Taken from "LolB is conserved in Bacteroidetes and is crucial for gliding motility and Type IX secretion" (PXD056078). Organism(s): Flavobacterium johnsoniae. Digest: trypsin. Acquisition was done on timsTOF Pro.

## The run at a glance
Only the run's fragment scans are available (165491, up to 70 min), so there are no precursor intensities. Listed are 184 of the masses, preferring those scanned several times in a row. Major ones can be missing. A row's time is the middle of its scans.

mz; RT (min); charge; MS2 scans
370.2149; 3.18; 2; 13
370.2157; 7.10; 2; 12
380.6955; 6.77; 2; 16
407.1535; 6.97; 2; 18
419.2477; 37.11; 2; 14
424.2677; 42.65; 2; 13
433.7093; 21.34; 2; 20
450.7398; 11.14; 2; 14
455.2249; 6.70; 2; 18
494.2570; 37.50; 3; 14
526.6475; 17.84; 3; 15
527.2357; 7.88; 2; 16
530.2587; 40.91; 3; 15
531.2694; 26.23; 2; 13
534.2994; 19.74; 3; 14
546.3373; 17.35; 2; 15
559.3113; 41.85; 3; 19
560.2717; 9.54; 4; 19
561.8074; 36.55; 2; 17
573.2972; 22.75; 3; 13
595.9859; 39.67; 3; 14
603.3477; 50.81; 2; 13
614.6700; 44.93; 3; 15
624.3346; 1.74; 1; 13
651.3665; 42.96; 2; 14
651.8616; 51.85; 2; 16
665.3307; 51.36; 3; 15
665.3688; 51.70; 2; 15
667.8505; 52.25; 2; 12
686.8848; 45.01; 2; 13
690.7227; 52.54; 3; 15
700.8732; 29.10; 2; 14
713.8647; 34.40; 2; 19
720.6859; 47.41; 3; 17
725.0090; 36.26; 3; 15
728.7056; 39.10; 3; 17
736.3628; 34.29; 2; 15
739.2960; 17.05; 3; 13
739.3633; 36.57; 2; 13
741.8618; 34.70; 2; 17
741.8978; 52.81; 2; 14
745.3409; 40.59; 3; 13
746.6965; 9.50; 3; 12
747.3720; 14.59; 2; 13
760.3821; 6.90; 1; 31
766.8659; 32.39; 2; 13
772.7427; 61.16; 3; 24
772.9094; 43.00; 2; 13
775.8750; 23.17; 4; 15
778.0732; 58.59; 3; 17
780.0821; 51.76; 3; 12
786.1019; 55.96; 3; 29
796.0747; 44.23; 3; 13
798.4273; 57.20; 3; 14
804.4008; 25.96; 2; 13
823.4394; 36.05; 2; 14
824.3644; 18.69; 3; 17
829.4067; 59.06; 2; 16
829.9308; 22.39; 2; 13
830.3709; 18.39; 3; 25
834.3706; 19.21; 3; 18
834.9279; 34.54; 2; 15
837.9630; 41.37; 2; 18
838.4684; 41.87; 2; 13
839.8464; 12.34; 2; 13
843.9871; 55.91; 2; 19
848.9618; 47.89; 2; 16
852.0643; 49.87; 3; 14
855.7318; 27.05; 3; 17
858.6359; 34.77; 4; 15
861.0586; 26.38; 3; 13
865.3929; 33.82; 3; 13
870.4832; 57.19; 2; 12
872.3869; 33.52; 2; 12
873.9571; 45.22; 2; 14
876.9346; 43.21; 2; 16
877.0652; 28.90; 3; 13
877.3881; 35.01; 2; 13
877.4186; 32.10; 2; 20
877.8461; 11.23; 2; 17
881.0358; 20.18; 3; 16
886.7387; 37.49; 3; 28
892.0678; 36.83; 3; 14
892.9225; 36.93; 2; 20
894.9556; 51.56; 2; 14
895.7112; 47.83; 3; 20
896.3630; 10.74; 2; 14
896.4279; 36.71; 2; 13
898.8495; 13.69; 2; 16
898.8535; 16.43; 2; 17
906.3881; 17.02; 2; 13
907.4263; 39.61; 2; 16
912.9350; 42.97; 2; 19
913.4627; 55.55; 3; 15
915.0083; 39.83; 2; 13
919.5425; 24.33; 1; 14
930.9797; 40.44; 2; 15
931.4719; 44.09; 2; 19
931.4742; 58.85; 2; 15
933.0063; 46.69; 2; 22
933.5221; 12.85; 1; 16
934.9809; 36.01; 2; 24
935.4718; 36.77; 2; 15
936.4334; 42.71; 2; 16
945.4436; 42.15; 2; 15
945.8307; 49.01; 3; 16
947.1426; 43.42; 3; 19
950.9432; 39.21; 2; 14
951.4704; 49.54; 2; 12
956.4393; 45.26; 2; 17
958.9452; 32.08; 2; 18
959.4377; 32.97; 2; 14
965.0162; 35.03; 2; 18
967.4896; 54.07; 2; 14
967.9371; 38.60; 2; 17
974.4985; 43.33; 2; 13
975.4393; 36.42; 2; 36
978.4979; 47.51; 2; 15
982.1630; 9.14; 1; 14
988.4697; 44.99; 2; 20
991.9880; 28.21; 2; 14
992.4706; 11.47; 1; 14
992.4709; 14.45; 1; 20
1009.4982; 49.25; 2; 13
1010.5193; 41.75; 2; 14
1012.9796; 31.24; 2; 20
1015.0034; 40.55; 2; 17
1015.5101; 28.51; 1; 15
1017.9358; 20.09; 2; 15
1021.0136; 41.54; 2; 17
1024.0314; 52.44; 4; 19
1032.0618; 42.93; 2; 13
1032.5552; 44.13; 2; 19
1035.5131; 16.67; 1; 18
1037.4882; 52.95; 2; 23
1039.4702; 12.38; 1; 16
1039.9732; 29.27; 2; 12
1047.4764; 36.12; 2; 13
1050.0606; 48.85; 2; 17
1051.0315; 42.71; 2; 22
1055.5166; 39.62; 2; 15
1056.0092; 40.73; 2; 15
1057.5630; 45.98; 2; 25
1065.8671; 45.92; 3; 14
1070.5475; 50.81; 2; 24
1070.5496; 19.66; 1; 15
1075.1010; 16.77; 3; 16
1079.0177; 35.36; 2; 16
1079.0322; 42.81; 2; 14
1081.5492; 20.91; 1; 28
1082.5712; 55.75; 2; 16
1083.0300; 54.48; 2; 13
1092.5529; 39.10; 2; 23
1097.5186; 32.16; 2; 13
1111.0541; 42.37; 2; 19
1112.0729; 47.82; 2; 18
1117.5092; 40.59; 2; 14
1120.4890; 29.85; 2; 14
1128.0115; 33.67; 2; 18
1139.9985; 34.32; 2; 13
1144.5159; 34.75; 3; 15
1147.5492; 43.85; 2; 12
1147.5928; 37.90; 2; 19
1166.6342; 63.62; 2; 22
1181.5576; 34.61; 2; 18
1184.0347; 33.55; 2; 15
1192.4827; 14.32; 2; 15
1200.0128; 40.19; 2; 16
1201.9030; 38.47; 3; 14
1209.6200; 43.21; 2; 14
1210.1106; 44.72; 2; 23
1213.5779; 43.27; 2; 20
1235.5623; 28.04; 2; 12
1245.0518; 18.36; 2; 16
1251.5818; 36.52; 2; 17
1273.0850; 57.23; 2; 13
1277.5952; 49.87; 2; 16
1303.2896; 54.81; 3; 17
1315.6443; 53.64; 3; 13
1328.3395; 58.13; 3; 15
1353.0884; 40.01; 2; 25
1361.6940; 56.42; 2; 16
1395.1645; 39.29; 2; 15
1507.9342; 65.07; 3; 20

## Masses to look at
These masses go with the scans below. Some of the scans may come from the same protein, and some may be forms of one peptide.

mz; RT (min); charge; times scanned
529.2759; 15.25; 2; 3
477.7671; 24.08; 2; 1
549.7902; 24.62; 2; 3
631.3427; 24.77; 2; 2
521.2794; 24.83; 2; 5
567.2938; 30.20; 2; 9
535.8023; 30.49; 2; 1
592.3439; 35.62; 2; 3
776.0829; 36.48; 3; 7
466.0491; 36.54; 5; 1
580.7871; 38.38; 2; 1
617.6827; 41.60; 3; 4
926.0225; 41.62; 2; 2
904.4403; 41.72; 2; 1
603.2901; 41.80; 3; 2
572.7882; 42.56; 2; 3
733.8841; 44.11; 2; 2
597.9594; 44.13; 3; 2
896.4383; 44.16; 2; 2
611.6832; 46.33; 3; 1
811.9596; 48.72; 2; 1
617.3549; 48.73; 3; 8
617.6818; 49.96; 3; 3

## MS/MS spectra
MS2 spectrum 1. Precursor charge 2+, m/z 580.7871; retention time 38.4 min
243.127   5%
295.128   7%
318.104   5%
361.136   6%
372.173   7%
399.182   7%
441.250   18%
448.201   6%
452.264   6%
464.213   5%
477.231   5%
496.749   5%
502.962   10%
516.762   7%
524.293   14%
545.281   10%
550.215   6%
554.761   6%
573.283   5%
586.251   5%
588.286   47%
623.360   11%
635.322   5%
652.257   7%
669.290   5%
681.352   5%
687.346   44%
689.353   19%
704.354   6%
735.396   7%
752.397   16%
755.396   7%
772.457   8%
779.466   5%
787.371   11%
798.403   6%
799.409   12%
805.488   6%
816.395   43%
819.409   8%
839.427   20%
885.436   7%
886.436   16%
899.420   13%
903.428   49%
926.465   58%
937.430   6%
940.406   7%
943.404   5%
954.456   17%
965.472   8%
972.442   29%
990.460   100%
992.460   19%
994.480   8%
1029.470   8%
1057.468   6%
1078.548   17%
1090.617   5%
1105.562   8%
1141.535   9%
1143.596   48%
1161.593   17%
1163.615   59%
Best candidate: GLSSEVM(ox)FFK [0.99]
Peak assignments: y3 = 441.250, b6 = 573.283, y4 = 588.286, y6-64 = 752.397, y6 = 816.395, y7-64 = 839.427, y7 = 903.428, y8-64 = 926.465, y8-18 = 972.442, y8 = 990.460

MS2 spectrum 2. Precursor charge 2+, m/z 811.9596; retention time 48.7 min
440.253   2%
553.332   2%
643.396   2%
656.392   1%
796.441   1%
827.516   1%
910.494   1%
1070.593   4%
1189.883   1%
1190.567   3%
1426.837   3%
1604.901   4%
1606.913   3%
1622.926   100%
Best candidate: PVDKLNEIANGLLAR [0.90]
Peak assignments: b4 = 440.253, b5 = 553.332, y6 = 643.396, y12(2+) = 656.392, y8 = 827.516, y10 = 1070.593, precursor = 1622.926

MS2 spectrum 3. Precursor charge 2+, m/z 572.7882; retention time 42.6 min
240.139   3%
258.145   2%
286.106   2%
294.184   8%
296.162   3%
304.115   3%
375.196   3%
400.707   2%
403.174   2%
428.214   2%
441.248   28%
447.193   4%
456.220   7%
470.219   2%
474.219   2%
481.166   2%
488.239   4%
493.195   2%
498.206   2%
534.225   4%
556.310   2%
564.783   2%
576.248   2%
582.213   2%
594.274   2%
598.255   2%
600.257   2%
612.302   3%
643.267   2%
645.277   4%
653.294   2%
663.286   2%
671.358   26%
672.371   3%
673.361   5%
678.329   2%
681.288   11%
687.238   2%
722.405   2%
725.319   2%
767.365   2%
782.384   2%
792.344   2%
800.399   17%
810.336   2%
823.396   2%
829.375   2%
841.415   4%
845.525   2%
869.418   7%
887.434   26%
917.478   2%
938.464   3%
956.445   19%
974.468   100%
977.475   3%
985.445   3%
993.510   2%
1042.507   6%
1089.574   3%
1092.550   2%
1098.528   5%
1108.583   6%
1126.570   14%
Against scan 1, the neutral mass is about 16.00 Da lighter. Recurring here: scan 1's y3. Shifted by that mass: that scan's y6 to 800.399, y7 to 887.434, y8 to 974.468.
Best candidate: GLSSEVMFFK [0.99]
Peak assignments: b3-18 = 240.139, b3 = 258.145, internal SSE-18 = 286.106, y2 = 294.184, internal SSE = 304.115, y6(2+) = 400.707, y3 = 441.248, internal SEVM = 447.193, b5 = 474.219, y5 = 671.358, y6-18 = 782.384, y6 = 800.399, y7-18 = 869.418, y7 = 887.434, y8-18 = 956.445, y8 = 974.468

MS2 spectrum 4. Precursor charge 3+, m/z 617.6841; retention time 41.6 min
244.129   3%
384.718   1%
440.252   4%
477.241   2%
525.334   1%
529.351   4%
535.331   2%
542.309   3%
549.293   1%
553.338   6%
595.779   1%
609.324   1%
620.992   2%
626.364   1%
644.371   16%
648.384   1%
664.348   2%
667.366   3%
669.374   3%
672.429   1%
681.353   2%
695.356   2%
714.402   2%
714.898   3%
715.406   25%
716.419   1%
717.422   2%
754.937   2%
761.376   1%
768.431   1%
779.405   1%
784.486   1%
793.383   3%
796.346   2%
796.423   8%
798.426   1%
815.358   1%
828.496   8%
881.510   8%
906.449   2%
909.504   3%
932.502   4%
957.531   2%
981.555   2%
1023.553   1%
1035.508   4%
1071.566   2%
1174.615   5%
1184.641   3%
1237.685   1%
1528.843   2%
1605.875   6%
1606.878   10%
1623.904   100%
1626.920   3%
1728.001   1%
Best candidate: NIPVDKLNEIAN(deam)GLLAR [0.98]
Peak assignments: internal DK = 244.129, internal PVDK = 440.252, y5 = 529.351, y6 = 644.371, b6 = 667.366, b13-18(2+) = 681.353, y13(2+) = 714.402, y7 = 715.406, y14-18(2+) = 754.937, y8 = 828.496, y9 = 957.531, b9 = 1023.553, y10 = 1071.566, y11 = 1184.641, b15 = 1605.875, y15-17 = 1606.878, y15 = 1623.904

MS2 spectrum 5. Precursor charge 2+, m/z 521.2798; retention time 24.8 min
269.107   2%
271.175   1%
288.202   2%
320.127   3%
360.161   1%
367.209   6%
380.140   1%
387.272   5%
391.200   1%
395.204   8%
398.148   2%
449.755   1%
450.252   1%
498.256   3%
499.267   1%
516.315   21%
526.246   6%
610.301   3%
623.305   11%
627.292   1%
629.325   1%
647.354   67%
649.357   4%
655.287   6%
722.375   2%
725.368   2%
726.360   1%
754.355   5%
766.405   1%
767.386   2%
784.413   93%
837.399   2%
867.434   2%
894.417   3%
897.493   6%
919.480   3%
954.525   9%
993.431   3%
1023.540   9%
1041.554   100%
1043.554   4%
Best candidate: SGIHMEVIR [0.99]
Peak assignments: internal HM = 269.107, y2-17 = 271.175, y2 = 288.202, internal MEV = 360.161, a4 = 367.209, internal HME-18 = 380.140, y3 = 387.272, b4 = 395.204, internal HME = 398.148, y4 = 516.315, b5 = 526.246, a6 = 627.292, y5 = 647.354, b6 = 655.287, a7 = 726.360, b7 = 754.355, y6-18 = 766.405, y6-17 = 767.386, y6 = 784.413, b8 = 867.434, y7 = 897.493, y8 = 954.525, precursor = 1041.554
Probable co-eluting peptide: FGDVPYTDK (2+), giving y5 = 623.305, y6 = 722.375, y7 = 837.399, y8 = 894.417

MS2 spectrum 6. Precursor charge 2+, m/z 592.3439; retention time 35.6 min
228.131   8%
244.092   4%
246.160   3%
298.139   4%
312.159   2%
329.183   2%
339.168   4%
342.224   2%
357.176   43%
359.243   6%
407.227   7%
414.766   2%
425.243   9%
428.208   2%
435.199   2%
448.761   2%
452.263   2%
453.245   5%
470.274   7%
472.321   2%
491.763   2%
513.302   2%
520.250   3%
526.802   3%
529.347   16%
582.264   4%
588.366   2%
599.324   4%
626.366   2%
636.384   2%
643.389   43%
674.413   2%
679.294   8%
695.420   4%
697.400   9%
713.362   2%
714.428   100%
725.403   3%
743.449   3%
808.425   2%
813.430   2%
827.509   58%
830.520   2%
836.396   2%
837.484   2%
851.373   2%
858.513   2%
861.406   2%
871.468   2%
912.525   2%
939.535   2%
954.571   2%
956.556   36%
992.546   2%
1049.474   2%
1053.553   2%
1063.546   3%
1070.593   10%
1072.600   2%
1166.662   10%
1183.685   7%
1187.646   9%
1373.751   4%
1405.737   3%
Relative to scan 2, this peptide measures about 439.23 Da lighter. Recurring here: scan 2's y6, y8 and y10.
Best candidate: LNEIANGLLAR [0.99]
Peak assignments: b2 = 228.131, internal NE = 244.092, y2 = 246.160, a3 = 329.183, b3-18 = 339.168, b3 = 357.176, y3 = 359.243, y9-17(2+) = 470.274, y4 = 472.321, y10-18(2+) = 526.802, y5 = 529.347, y6-17 = 626.366, y6 = 643.389, y7-17 = 697.400, y7 = 714.428, b8-17 = 808.425, y8 = 827.509, y9-17 = 939.535, y9 = 956.556, b10-17 = 992.546, y10-17 = 1053.553, y10 = 1070.593, precursor = 1183.685

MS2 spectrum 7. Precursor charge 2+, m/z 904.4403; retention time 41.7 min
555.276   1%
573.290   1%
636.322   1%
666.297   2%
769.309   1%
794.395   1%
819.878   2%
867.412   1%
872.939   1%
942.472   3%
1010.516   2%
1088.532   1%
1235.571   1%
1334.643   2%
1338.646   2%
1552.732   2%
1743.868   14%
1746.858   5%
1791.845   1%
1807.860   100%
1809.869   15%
Relative to scan 1, this peptide measures about 647.31 Da heavier. Shared peaks include that scan's b6. Shifted by that mass: scan 1's y3 to 1088.532 (y8 here), y4 to 1235.571 (y9 here).
Best candidate: GLSSEVM(ox)FFKDFQEK [0.90]
Peak assignments: b6-18 = 555.276, b6 = 573.290, y5 = 666.297, y6 = 794.395, y14-17(2+) = 867.412, y8 = 1088.532, y9 = 1235.571, y10 = 1334.643

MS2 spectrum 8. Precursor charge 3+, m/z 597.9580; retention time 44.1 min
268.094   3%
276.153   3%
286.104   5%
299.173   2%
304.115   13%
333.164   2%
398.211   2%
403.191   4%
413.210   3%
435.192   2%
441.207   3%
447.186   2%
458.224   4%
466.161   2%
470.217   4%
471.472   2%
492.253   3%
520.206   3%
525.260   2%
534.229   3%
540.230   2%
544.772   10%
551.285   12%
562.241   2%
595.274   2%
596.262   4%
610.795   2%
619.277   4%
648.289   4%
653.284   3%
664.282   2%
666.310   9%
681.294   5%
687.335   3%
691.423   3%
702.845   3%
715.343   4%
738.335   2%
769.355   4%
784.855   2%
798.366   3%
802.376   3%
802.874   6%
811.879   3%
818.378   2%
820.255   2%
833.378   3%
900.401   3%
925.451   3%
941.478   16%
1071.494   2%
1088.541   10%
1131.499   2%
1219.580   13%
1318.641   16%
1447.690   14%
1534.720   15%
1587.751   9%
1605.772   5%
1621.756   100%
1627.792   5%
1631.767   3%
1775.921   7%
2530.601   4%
Relative to scan 7, this peptide measures about 16.01 Da lighter. The peaks in common include scan 7's y5 and y8. Moved by the same mass: that scan's y9 to 1219.580, y10 to 1318.641.
Best candidate: GLSSEVMFFKDFQEK [0.99]
Peak assignments: y2 = 276.153, internal SSE-18 = 286.104, internal SSE = 304.115, internal DFQE = 520.206, y8(2+) = 544.772, y4 = 551.285, y5-18 = 648.289, y5 = 666.310, y11-18(2+) = 715.343, y13-18(2+) = 802.376, y13-17(2+) = 802.874, b8-18 = 833.378, y7 = 941.478, y8 = 1088.541, y9 = 1219.580, y10 = 1318.641, y11 = 1447.690, y12 = 1534.720, y13 = 1621.756

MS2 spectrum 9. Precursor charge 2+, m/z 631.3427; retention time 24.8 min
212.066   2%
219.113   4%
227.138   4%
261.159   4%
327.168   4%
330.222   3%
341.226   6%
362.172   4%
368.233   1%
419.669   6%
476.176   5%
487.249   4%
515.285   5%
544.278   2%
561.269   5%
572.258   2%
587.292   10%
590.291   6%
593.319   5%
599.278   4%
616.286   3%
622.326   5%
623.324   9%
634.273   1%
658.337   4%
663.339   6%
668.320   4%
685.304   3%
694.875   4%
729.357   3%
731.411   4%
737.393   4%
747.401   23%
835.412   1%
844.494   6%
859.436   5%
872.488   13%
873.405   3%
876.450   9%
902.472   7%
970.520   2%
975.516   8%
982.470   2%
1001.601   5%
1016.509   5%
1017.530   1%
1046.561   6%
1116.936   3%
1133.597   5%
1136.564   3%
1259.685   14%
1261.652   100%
Best candidate: KSAVEPFLENK [0.99]
Peak assignments: y2 = 261.159, b4-18 = 368.233, b5 = 515.285, precursor-18(2+) = 622.326, y6 = 747.401, a8 = 844.494, y7-17 = 859.436, b8 = 872.488, y7 = 876.450, y8 = 975.516, y9 = 1046.561, y10 = 1133.597

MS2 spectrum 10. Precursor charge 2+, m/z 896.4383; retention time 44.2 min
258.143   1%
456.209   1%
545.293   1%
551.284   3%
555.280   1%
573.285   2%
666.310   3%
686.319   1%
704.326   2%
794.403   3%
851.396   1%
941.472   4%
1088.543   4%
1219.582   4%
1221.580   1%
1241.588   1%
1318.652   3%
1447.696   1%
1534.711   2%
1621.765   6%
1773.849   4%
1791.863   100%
The same neutral mass as scan 8, in a different charge state and at about the same time. Shared peaks include that scan's y5, y7, y8, y9, y10, y11, y12 and y13.
Best candidate: GLSSEVMFFKDFQEK [0.99]
Peak assignments: b3 = 258.143, b5-18 = 456.209, a6 = 545.293, y4 = 551.284, b6-18 = 555.280, b6 = 573.285, y5 = 666.310, b7-18 = 686.319, b7 = 704.326, y6 = 794.403, b8 = 851.396, y7 = 941.472, y8 = 1088.543, y9 = 1219.582, b11 = 1241.588, y10 = 1318.652, y11 = 1447.696, y12 = 1534.711, y13 = 1621.765, precursor = 1791.863

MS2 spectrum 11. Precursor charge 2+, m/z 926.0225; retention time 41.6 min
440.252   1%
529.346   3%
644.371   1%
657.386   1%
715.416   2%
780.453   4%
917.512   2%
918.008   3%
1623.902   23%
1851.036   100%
The same neutral mass as scan 4, at another charge and at about the same time. Recurring here: scan 4's y5, y6, y7 and y15.
Best candidate: NIPVDKLNEIAN(deam)GLLAR [0.90]
Peak assignments: internal PVDK = 440.252, y5 = 529.346, y6 = 644.371, y7 = 715.416, b7 = 780.453, precursor-17(2+) = 917.512, precursor-17(2+)+i = 918.008, y15 = 1623.902, precursor = 1851.036

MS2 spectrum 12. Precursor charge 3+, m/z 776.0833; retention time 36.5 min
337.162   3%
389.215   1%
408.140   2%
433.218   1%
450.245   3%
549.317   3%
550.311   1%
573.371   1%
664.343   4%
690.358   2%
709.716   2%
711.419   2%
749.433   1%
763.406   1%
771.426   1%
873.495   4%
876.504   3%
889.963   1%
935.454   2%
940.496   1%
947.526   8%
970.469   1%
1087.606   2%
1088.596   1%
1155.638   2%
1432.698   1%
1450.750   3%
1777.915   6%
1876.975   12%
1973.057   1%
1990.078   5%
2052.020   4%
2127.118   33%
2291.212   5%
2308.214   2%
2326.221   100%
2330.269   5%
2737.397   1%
Best candidate: AQHLVDIVAYEDVYHNAIKK [0.99]
Peak assignments: b3 = 337.162, b7(2+) = 389.215, internal YED = 408.140, b4-17 = 433.218, b4 = 450.245, b5 = 549.317, y5 = 573.371, b6 = 664.343, y11(2+) = 690.358, y18(3+) = 709.716, y7 = 873.495, b8 = 876.504, b9 = 947.526, y9 = 1087.606, y12-18 = 1432.698, y12 = 1450.750, y15 = 1777.915, y16 = 1876.975, y17-17 = 1973.057, y17 = 1990.078, b18 = 2052.020, y18 = 2127.118, precursor = 2326.221

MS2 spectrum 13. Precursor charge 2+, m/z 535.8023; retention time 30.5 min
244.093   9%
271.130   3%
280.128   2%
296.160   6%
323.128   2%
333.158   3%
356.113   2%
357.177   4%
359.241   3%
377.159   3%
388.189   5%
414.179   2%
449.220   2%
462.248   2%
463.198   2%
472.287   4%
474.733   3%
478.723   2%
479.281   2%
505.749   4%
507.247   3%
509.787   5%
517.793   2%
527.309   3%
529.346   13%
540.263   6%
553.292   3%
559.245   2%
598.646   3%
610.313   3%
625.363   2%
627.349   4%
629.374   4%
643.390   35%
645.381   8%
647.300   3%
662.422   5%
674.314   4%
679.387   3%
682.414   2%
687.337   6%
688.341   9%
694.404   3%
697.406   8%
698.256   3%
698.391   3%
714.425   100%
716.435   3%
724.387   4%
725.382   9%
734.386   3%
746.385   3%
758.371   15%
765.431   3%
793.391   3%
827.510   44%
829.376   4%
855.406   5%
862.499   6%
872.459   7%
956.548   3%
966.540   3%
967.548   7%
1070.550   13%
Against scan 6, this peptide measures about 113.08 Da lighter. The peaks in common include scan 6's y3, y5, y6, y7, y8 and y9. Moved by the same mass: scan 6's b3 to 244.093 (b2 here).
Best candidate: NEIANGLLAR [0.99]
Peak assignments: b2 = 244.093, b3 = 357.177, y3 = 359.241, y5 = 529.346, y6 = 643.390, y7-17 = 697.406, y7 = 714.425, y8 = 827.510, y9 = 956.548

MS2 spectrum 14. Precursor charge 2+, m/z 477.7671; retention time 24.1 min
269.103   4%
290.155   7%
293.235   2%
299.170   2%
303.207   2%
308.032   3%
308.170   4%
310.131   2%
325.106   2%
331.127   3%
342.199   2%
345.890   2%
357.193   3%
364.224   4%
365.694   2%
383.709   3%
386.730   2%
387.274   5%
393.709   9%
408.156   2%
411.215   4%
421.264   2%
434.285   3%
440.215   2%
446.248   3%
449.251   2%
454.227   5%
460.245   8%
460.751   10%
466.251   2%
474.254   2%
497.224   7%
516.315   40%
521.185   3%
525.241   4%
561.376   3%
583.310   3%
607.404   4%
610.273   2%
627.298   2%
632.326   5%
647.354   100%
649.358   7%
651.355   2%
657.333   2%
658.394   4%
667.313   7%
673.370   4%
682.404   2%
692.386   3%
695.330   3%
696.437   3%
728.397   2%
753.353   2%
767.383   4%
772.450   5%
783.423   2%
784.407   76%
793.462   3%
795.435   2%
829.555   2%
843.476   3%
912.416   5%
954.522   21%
Against scan 5, this peptide measures about 87.03 Da lighter. Shared peaks include that scan's y3, y4, y5 and y6. Moved by the same mass: scan 5's b4 to 308.170 (b3 here).
Best candidate: GIHMEVIR [0.99]
Peak assignments: b3 = 308.170, internal EVI = 342.199, y6-18(2+) = 383.709, y3 = 387.274, y7(2+) = 449.251, y4 = 516.315, y5 = 647.354, b6 = 667.313, y6-17 = 767.383, y6 = 784.407, precursor = 954.522

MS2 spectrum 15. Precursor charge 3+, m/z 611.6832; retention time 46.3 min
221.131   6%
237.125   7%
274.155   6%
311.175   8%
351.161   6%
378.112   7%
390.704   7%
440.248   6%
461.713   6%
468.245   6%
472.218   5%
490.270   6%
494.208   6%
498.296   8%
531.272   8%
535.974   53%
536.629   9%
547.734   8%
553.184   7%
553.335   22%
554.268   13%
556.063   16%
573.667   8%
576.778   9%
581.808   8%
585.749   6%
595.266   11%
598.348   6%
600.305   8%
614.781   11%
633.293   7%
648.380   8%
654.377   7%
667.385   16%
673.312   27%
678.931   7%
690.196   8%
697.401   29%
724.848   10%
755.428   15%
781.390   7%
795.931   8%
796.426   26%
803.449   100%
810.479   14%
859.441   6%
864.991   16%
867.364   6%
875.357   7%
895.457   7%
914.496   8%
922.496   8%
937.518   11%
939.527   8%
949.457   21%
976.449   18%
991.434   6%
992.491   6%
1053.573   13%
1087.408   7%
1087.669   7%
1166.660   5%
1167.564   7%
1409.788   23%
Best candidate: NIPVDKLNEIAN(-nh3)GLLAR [0.35]
Peak assignments: y15(3+) = 535.974, internal PVDKL = 553.335, y16(3+) = 573.667, b6 = 667.385, y7 = 697.401, y15(2+) = 803.449, y8 = 810.479, y9-17 = 922.496, y9 = 939.527, y10 = 1053.573, y11 = 1166.660, y13 = 1409.788

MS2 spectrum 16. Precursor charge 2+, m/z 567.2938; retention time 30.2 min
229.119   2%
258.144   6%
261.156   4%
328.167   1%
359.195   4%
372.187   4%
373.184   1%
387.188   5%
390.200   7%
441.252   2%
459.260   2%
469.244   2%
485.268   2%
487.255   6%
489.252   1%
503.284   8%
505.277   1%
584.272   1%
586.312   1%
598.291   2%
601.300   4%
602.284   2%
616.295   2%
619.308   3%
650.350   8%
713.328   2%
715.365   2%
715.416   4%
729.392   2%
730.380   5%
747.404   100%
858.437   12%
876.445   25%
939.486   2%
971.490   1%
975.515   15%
Compared with scan 9, the neutral mass is about 128.10 Da lighter. Recurring here: that scan's y2, y6, y7 and y8. Moved by the same mass: that scan's b5 to 387.188 (b4 here).
Best candidate: SAVEPFLENK [0.99]
Peak assignments: internal VE = 229.119, b3 = 258.144, y2 = 261.156, a4 = 359.195, y3-18 = 372.187, b4 = 387.188, y3 = 390.200, y4-18 = 485.268, internal EPFL = 487.255, y4 = 503.284, internal PFLEN = 601.300, y5 = 650.350, y6-18 = 729.392, y6-17 = 730.380, y6 = 747.404, y7-18 = 858.437, y7 = 876.445, y8 = 975.515

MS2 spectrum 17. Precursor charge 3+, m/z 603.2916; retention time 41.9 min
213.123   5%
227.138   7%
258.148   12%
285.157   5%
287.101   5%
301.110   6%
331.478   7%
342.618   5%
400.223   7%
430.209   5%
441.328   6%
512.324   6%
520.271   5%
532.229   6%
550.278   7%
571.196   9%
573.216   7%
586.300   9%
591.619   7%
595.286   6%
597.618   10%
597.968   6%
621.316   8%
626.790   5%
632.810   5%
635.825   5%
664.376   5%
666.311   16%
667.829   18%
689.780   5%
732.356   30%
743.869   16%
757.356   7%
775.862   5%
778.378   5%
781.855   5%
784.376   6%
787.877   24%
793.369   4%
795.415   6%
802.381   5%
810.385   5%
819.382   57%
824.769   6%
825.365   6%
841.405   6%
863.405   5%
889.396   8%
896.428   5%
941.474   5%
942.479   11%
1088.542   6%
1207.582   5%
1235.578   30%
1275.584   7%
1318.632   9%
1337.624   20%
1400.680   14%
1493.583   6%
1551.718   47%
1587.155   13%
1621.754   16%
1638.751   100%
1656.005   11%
The same neutral mass as scan 7, at another charge and at about the same time. Shared peaks include scan 7's y5, y8 and y9.
Best candidate: GLSSEVM(ox)FFKDFQEK [0.99]
Peak assignments: b3 = 258.148, precursor-17(3+) = 597.618, y10-64(2+) = 635.825, y5 = 666.311, y10(2+) = 667.829, y11(2+) = 732.356, y12-64(2+) = 743.869, y12(2+) = 775.862, y13-18(2+) = 810.385, y13(2+) = 819.382, y7 = 941.474, y8 = 1088.542, y9 = 1235.578

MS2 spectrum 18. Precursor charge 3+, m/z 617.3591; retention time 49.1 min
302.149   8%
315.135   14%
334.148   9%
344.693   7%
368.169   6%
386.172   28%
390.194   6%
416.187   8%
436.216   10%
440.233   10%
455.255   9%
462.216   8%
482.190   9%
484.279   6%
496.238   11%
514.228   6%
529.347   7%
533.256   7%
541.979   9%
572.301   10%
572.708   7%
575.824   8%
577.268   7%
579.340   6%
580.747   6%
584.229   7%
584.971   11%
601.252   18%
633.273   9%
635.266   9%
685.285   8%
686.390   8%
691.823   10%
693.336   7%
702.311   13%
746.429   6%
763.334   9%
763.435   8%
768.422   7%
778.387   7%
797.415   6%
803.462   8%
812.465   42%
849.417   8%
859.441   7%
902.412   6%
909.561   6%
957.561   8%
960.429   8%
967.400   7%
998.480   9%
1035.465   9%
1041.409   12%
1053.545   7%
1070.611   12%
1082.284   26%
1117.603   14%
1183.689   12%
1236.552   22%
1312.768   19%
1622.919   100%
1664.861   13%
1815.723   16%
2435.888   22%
Compared with scan 4, the neutral mass is about 0.97 Da lighter. Recurring here: that scan's y5. Moved by the same mass: that scan's y10 to 1070.611, y11 to 1183.689, y15 to 1622.919.
Best candidate: NIPVDKLNEIANGLLAR [0.90]
Peak assignments: y5 = 529.347, y16(3+) = 579.340, y14(2+) = 763.435, y15-17(2+) = 803.462, y10 = 1070.611, y11 = 1183.689, y15 = 1622.919

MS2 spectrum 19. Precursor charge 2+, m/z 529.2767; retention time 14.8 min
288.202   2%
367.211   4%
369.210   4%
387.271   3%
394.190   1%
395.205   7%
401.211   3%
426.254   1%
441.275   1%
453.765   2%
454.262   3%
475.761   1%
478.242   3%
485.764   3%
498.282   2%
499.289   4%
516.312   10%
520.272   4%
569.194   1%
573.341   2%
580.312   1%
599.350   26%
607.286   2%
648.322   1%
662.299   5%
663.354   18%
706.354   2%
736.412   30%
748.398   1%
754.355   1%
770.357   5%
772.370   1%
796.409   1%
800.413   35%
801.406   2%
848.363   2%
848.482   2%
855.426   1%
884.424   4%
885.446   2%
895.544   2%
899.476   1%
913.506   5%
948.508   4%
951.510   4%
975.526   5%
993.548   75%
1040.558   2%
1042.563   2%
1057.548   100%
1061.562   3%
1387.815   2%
Against scan 5, this peptide measures about 15.99 Da heavier. Shared peaks include that scan's b4, y2, y3 and y4. Shifted by that mass: that scan's b7 to 770.357, y5 to 663.354, y6 to 800.413, y7 to 913.506.
Best candidate: SGIHM(ox)EVIR [0.99]
Peak assignments: y2 = 288.202, a4 = 367.211, y3 = 387.271, b4 = 395.205, y8-64(2+) = 453.765, b5-64 = 478.242, y8(2+) = 485.764, y4-17 = 499.289, y4 = 516.312, precursor-18(2+) = 520.272, b6-64 = 607.286, y5 = 663.354, b7-64 = 706.354, y6-64 = 736.412, b7 = 770.357, y6 = 800.413, y7 = 913.506, precursor = 1057.548

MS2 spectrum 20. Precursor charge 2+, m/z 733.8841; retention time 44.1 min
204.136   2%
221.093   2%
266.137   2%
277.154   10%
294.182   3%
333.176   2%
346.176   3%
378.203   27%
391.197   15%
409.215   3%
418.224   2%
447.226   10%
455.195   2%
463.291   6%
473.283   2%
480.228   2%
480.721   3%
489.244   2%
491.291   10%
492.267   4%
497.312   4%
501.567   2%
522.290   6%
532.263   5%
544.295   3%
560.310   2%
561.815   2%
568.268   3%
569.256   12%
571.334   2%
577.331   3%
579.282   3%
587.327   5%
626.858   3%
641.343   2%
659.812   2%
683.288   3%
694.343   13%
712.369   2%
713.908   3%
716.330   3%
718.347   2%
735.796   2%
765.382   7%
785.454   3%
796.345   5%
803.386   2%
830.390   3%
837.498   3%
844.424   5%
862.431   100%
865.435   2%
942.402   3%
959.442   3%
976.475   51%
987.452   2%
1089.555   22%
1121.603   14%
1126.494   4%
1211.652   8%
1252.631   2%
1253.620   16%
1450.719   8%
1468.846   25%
Best candidate: TIYLNPAGDLDFK [0.99]
Peak assignments: y2-17 = 277.154, y2 = 294.182, b3 = 378.203, y3-18 = 391.197, y3 = 409.215, a4 = 463.291, b4-18 = 473.283, y9-17(2+) = 480.228, b4 = 491.291, y4 = 522.290, internal PAGDLD = 569.256, b5-18 = 587.327, y6 = 694.343, y7 = 765.382, y8-18 = 844.424, y8 = 862.431, y9-17 = 959.442, y9 = 976.475, y10 = 1089.555, y11 = 1252.631

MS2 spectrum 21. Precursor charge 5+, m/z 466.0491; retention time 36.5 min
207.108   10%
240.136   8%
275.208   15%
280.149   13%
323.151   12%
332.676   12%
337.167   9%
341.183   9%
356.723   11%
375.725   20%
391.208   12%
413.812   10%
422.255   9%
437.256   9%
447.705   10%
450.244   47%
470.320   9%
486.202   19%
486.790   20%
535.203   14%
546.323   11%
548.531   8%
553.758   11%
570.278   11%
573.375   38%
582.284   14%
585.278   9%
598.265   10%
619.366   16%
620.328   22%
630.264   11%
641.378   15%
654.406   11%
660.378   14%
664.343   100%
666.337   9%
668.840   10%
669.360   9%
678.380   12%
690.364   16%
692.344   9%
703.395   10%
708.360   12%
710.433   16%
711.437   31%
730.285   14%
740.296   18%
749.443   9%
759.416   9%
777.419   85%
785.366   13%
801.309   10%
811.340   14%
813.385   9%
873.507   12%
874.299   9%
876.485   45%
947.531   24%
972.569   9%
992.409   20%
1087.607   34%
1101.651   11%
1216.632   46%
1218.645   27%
The same neutral mass as scan 12, at another charge and at about the same time. Shared peaks include scan 12's b4, b6, b8, b9, y5, y7, y9 and y11(2+).
Best candidate: AQHLVDIVAYEDVYHNAIKK [0.99]
Peak assignments: y2 = 275.208, b6(2+) = 332.676, b3 = 337.167, a4 = 422.255, y7(2+) = 437.256, b4 = 450.244, y8(2+) = 486.790, y5 = 573.375, b15(3+) = 585.278, b11(2+) = 620.328, b6 = 664.343, b12-18(2+) = 668.840, y11(2+) = 690.364, y6 = 710.433, b7-18 = 759.416, b7 = 777.419, y7 = 873.507, b8 = 876.485, b9 = 947.531, y8 = 972.569, y9 = 1087.607, y10 = 1216.632

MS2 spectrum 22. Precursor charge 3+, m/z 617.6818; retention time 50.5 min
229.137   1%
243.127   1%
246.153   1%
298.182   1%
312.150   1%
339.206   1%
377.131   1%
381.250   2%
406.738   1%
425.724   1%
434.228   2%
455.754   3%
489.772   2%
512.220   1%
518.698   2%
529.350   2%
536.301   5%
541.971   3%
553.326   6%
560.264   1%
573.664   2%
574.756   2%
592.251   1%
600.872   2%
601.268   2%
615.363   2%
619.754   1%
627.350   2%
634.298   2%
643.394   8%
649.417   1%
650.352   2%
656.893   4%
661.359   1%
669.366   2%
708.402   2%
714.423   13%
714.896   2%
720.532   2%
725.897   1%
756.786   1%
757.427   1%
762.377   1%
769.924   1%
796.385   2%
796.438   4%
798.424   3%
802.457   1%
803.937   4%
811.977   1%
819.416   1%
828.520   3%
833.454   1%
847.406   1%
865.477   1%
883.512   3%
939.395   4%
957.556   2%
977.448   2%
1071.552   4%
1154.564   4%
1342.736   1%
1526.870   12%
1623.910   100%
Against scan 6, the neutral mass is about 667.35 Da heavier. Shared peaks include scan 6's y2, y5, y6 and y7. Shifted by that mass: scan 6's y9 to 1623.910 (y15 here).
Best candidate: NIPVDKLN(deam)EIANGLLAR [0.65]; N(deam)IPVDKLNEIANGLLAR [0.15]
Peak assignments (best match): y2 = 246.153, y5 = 529.350, y10(2+) = 536.301, y6 = 643.394, b6-17 = 650.352, y12(2+) = 656.893, y7 = 714.423, y15-17(2+) = 803.937, y14 = 1526.870, y15 = 1623.910

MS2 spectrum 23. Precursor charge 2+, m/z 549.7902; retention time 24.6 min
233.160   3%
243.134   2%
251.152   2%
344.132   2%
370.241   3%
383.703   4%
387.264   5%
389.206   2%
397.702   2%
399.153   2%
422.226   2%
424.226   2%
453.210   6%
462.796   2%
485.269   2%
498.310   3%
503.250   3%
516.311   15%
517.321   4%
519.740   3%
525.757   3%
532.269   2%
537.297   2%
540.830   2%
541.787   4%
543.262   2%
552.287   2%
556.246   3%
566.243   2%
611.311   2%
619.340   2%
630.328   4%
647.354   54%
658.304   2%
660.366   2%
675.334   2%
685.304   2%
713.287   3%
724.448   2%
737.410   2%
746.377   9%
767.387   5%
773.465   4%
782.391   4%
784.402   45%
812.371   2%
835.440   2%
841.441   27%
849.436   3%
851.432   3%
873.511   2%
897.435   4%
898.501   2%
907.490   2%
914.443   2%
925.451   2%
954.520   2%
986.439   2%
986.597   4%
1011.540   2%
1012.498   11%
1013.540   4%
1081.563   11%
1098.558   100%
Compared with scan 5, the neutral mass is about 57.02 Da heavier. Shared peaks include scan 5's y3, y4 and y5. Moved by the same mass: that scan's y6 to 841.441, y7 to 954.520, y8 to 1011.540.
Best candidate: SGIH(cam)MEVIR [0.55]; (cam)-SGIHMEVIR [0.05]
Peak assignments (best match): y3-17 = 370.241, y3 = 387.264, y4-18 = 498.310, y4 = 516.311, y5-17 = 630.328, y5 = 647.354, y6 = 841.441, y7 = 954.520, y8 = 1011.540

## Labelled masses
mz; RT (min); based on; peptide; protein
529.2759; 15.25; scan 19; SGIHM(ox)EVIR; Protease-4 (A0A1M5G010)
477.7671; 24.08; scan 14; GIHMEVIR; Protease-4 (A0A1M5G010)
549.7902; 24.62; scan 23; SGIH(cam)MEVIR (uncertain); Protease-4 (A0A1M5G010), if the peptide is right
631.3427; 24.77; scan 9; KSAVEPFLENK; Protease-4 (A0A1M5G010)
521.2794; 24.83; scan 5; SGIHMEVIR; Protease-4 (A0A1M5G010)
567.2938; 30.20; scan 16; SAVEPFLENK; Protease-4 (A0A1M5G010)
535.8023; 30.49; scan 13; NEIANGLLAR; Protease-4 (A0A1M5G010)
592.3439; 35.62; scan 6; LNEIANGLLAR; Protease-4 (A0A1M5G010)
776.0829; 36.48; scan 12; AQHLVDIVAYEDVYHNAIKK; Protease-4 (A0A1M5G010)
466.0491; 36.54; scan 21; AQHLVDIVAYEDVYHNAIKK; Protease-4 (A0A1M5G010)
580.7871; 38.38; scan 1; GLSSEVM(ox)FFK; Protease-4 (A0A1M5G010)
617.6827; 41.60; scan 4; NIPVDKLNEIAN(deam)GLLAR; Protease-4 (A0A1M5G010)
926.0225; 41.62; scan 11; NIPVDKLNEIAN(deam)GLLAR; Protease-4 (A0A1M5G010)
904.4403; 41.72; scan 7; GLSSEVM(ox)FFKDFQEK; Protease-4 (A0A1M5G010)
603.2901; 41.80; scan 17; GLSSEVM(ox)FFKDFQEK; Protease-4 (A0A1M5G010)
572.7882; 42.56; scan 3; GLSSEVMFFK; Protease-4 (A0A1M5G010)
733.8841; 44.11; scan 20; TIYLNPAGDLDFK; Protease-4 (A0A1M5G010)
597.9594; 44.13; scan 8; GLSSEVMFFKDFQEK; Protease-4 (A0A1M5G010)
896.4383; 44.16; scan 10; GLSSEVMFFKDFQEK; Protease-4 (A0A1M5G010)
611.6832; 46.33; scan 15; NIPVDKLNEIAN(-nh3)GLLAR (only a guess); Protease-4 (A0A1M5G010), if the peptide is right
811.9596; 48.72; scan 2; PVDKLNEIANGLLAR; Protease-4 (A0A1M5G010)
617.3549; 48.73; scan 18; NIPVDKLNEIANGLLAR; Protease-4 (A0A1M5G010)
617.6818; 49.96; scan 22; NIPVDKLN(deam)EIANGLLAR (uncertain); Protease-4 (A0A1M5G010), if the peptide is right

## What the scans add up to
- Scans 1, 2, 3, 4, 5, 6, 7, 8, 9, 10, 11, 12, 13, 14, 16, 17, 18, 19, 20 and 21: 12 peptides of Protease-4 (SAMN05444388_101194, A0A1M5G010). These scans cover residues 147-183, 188-198, 227-243 and 250-269 of its 585 residues. Scans 15, 22 and 23 may belong here too.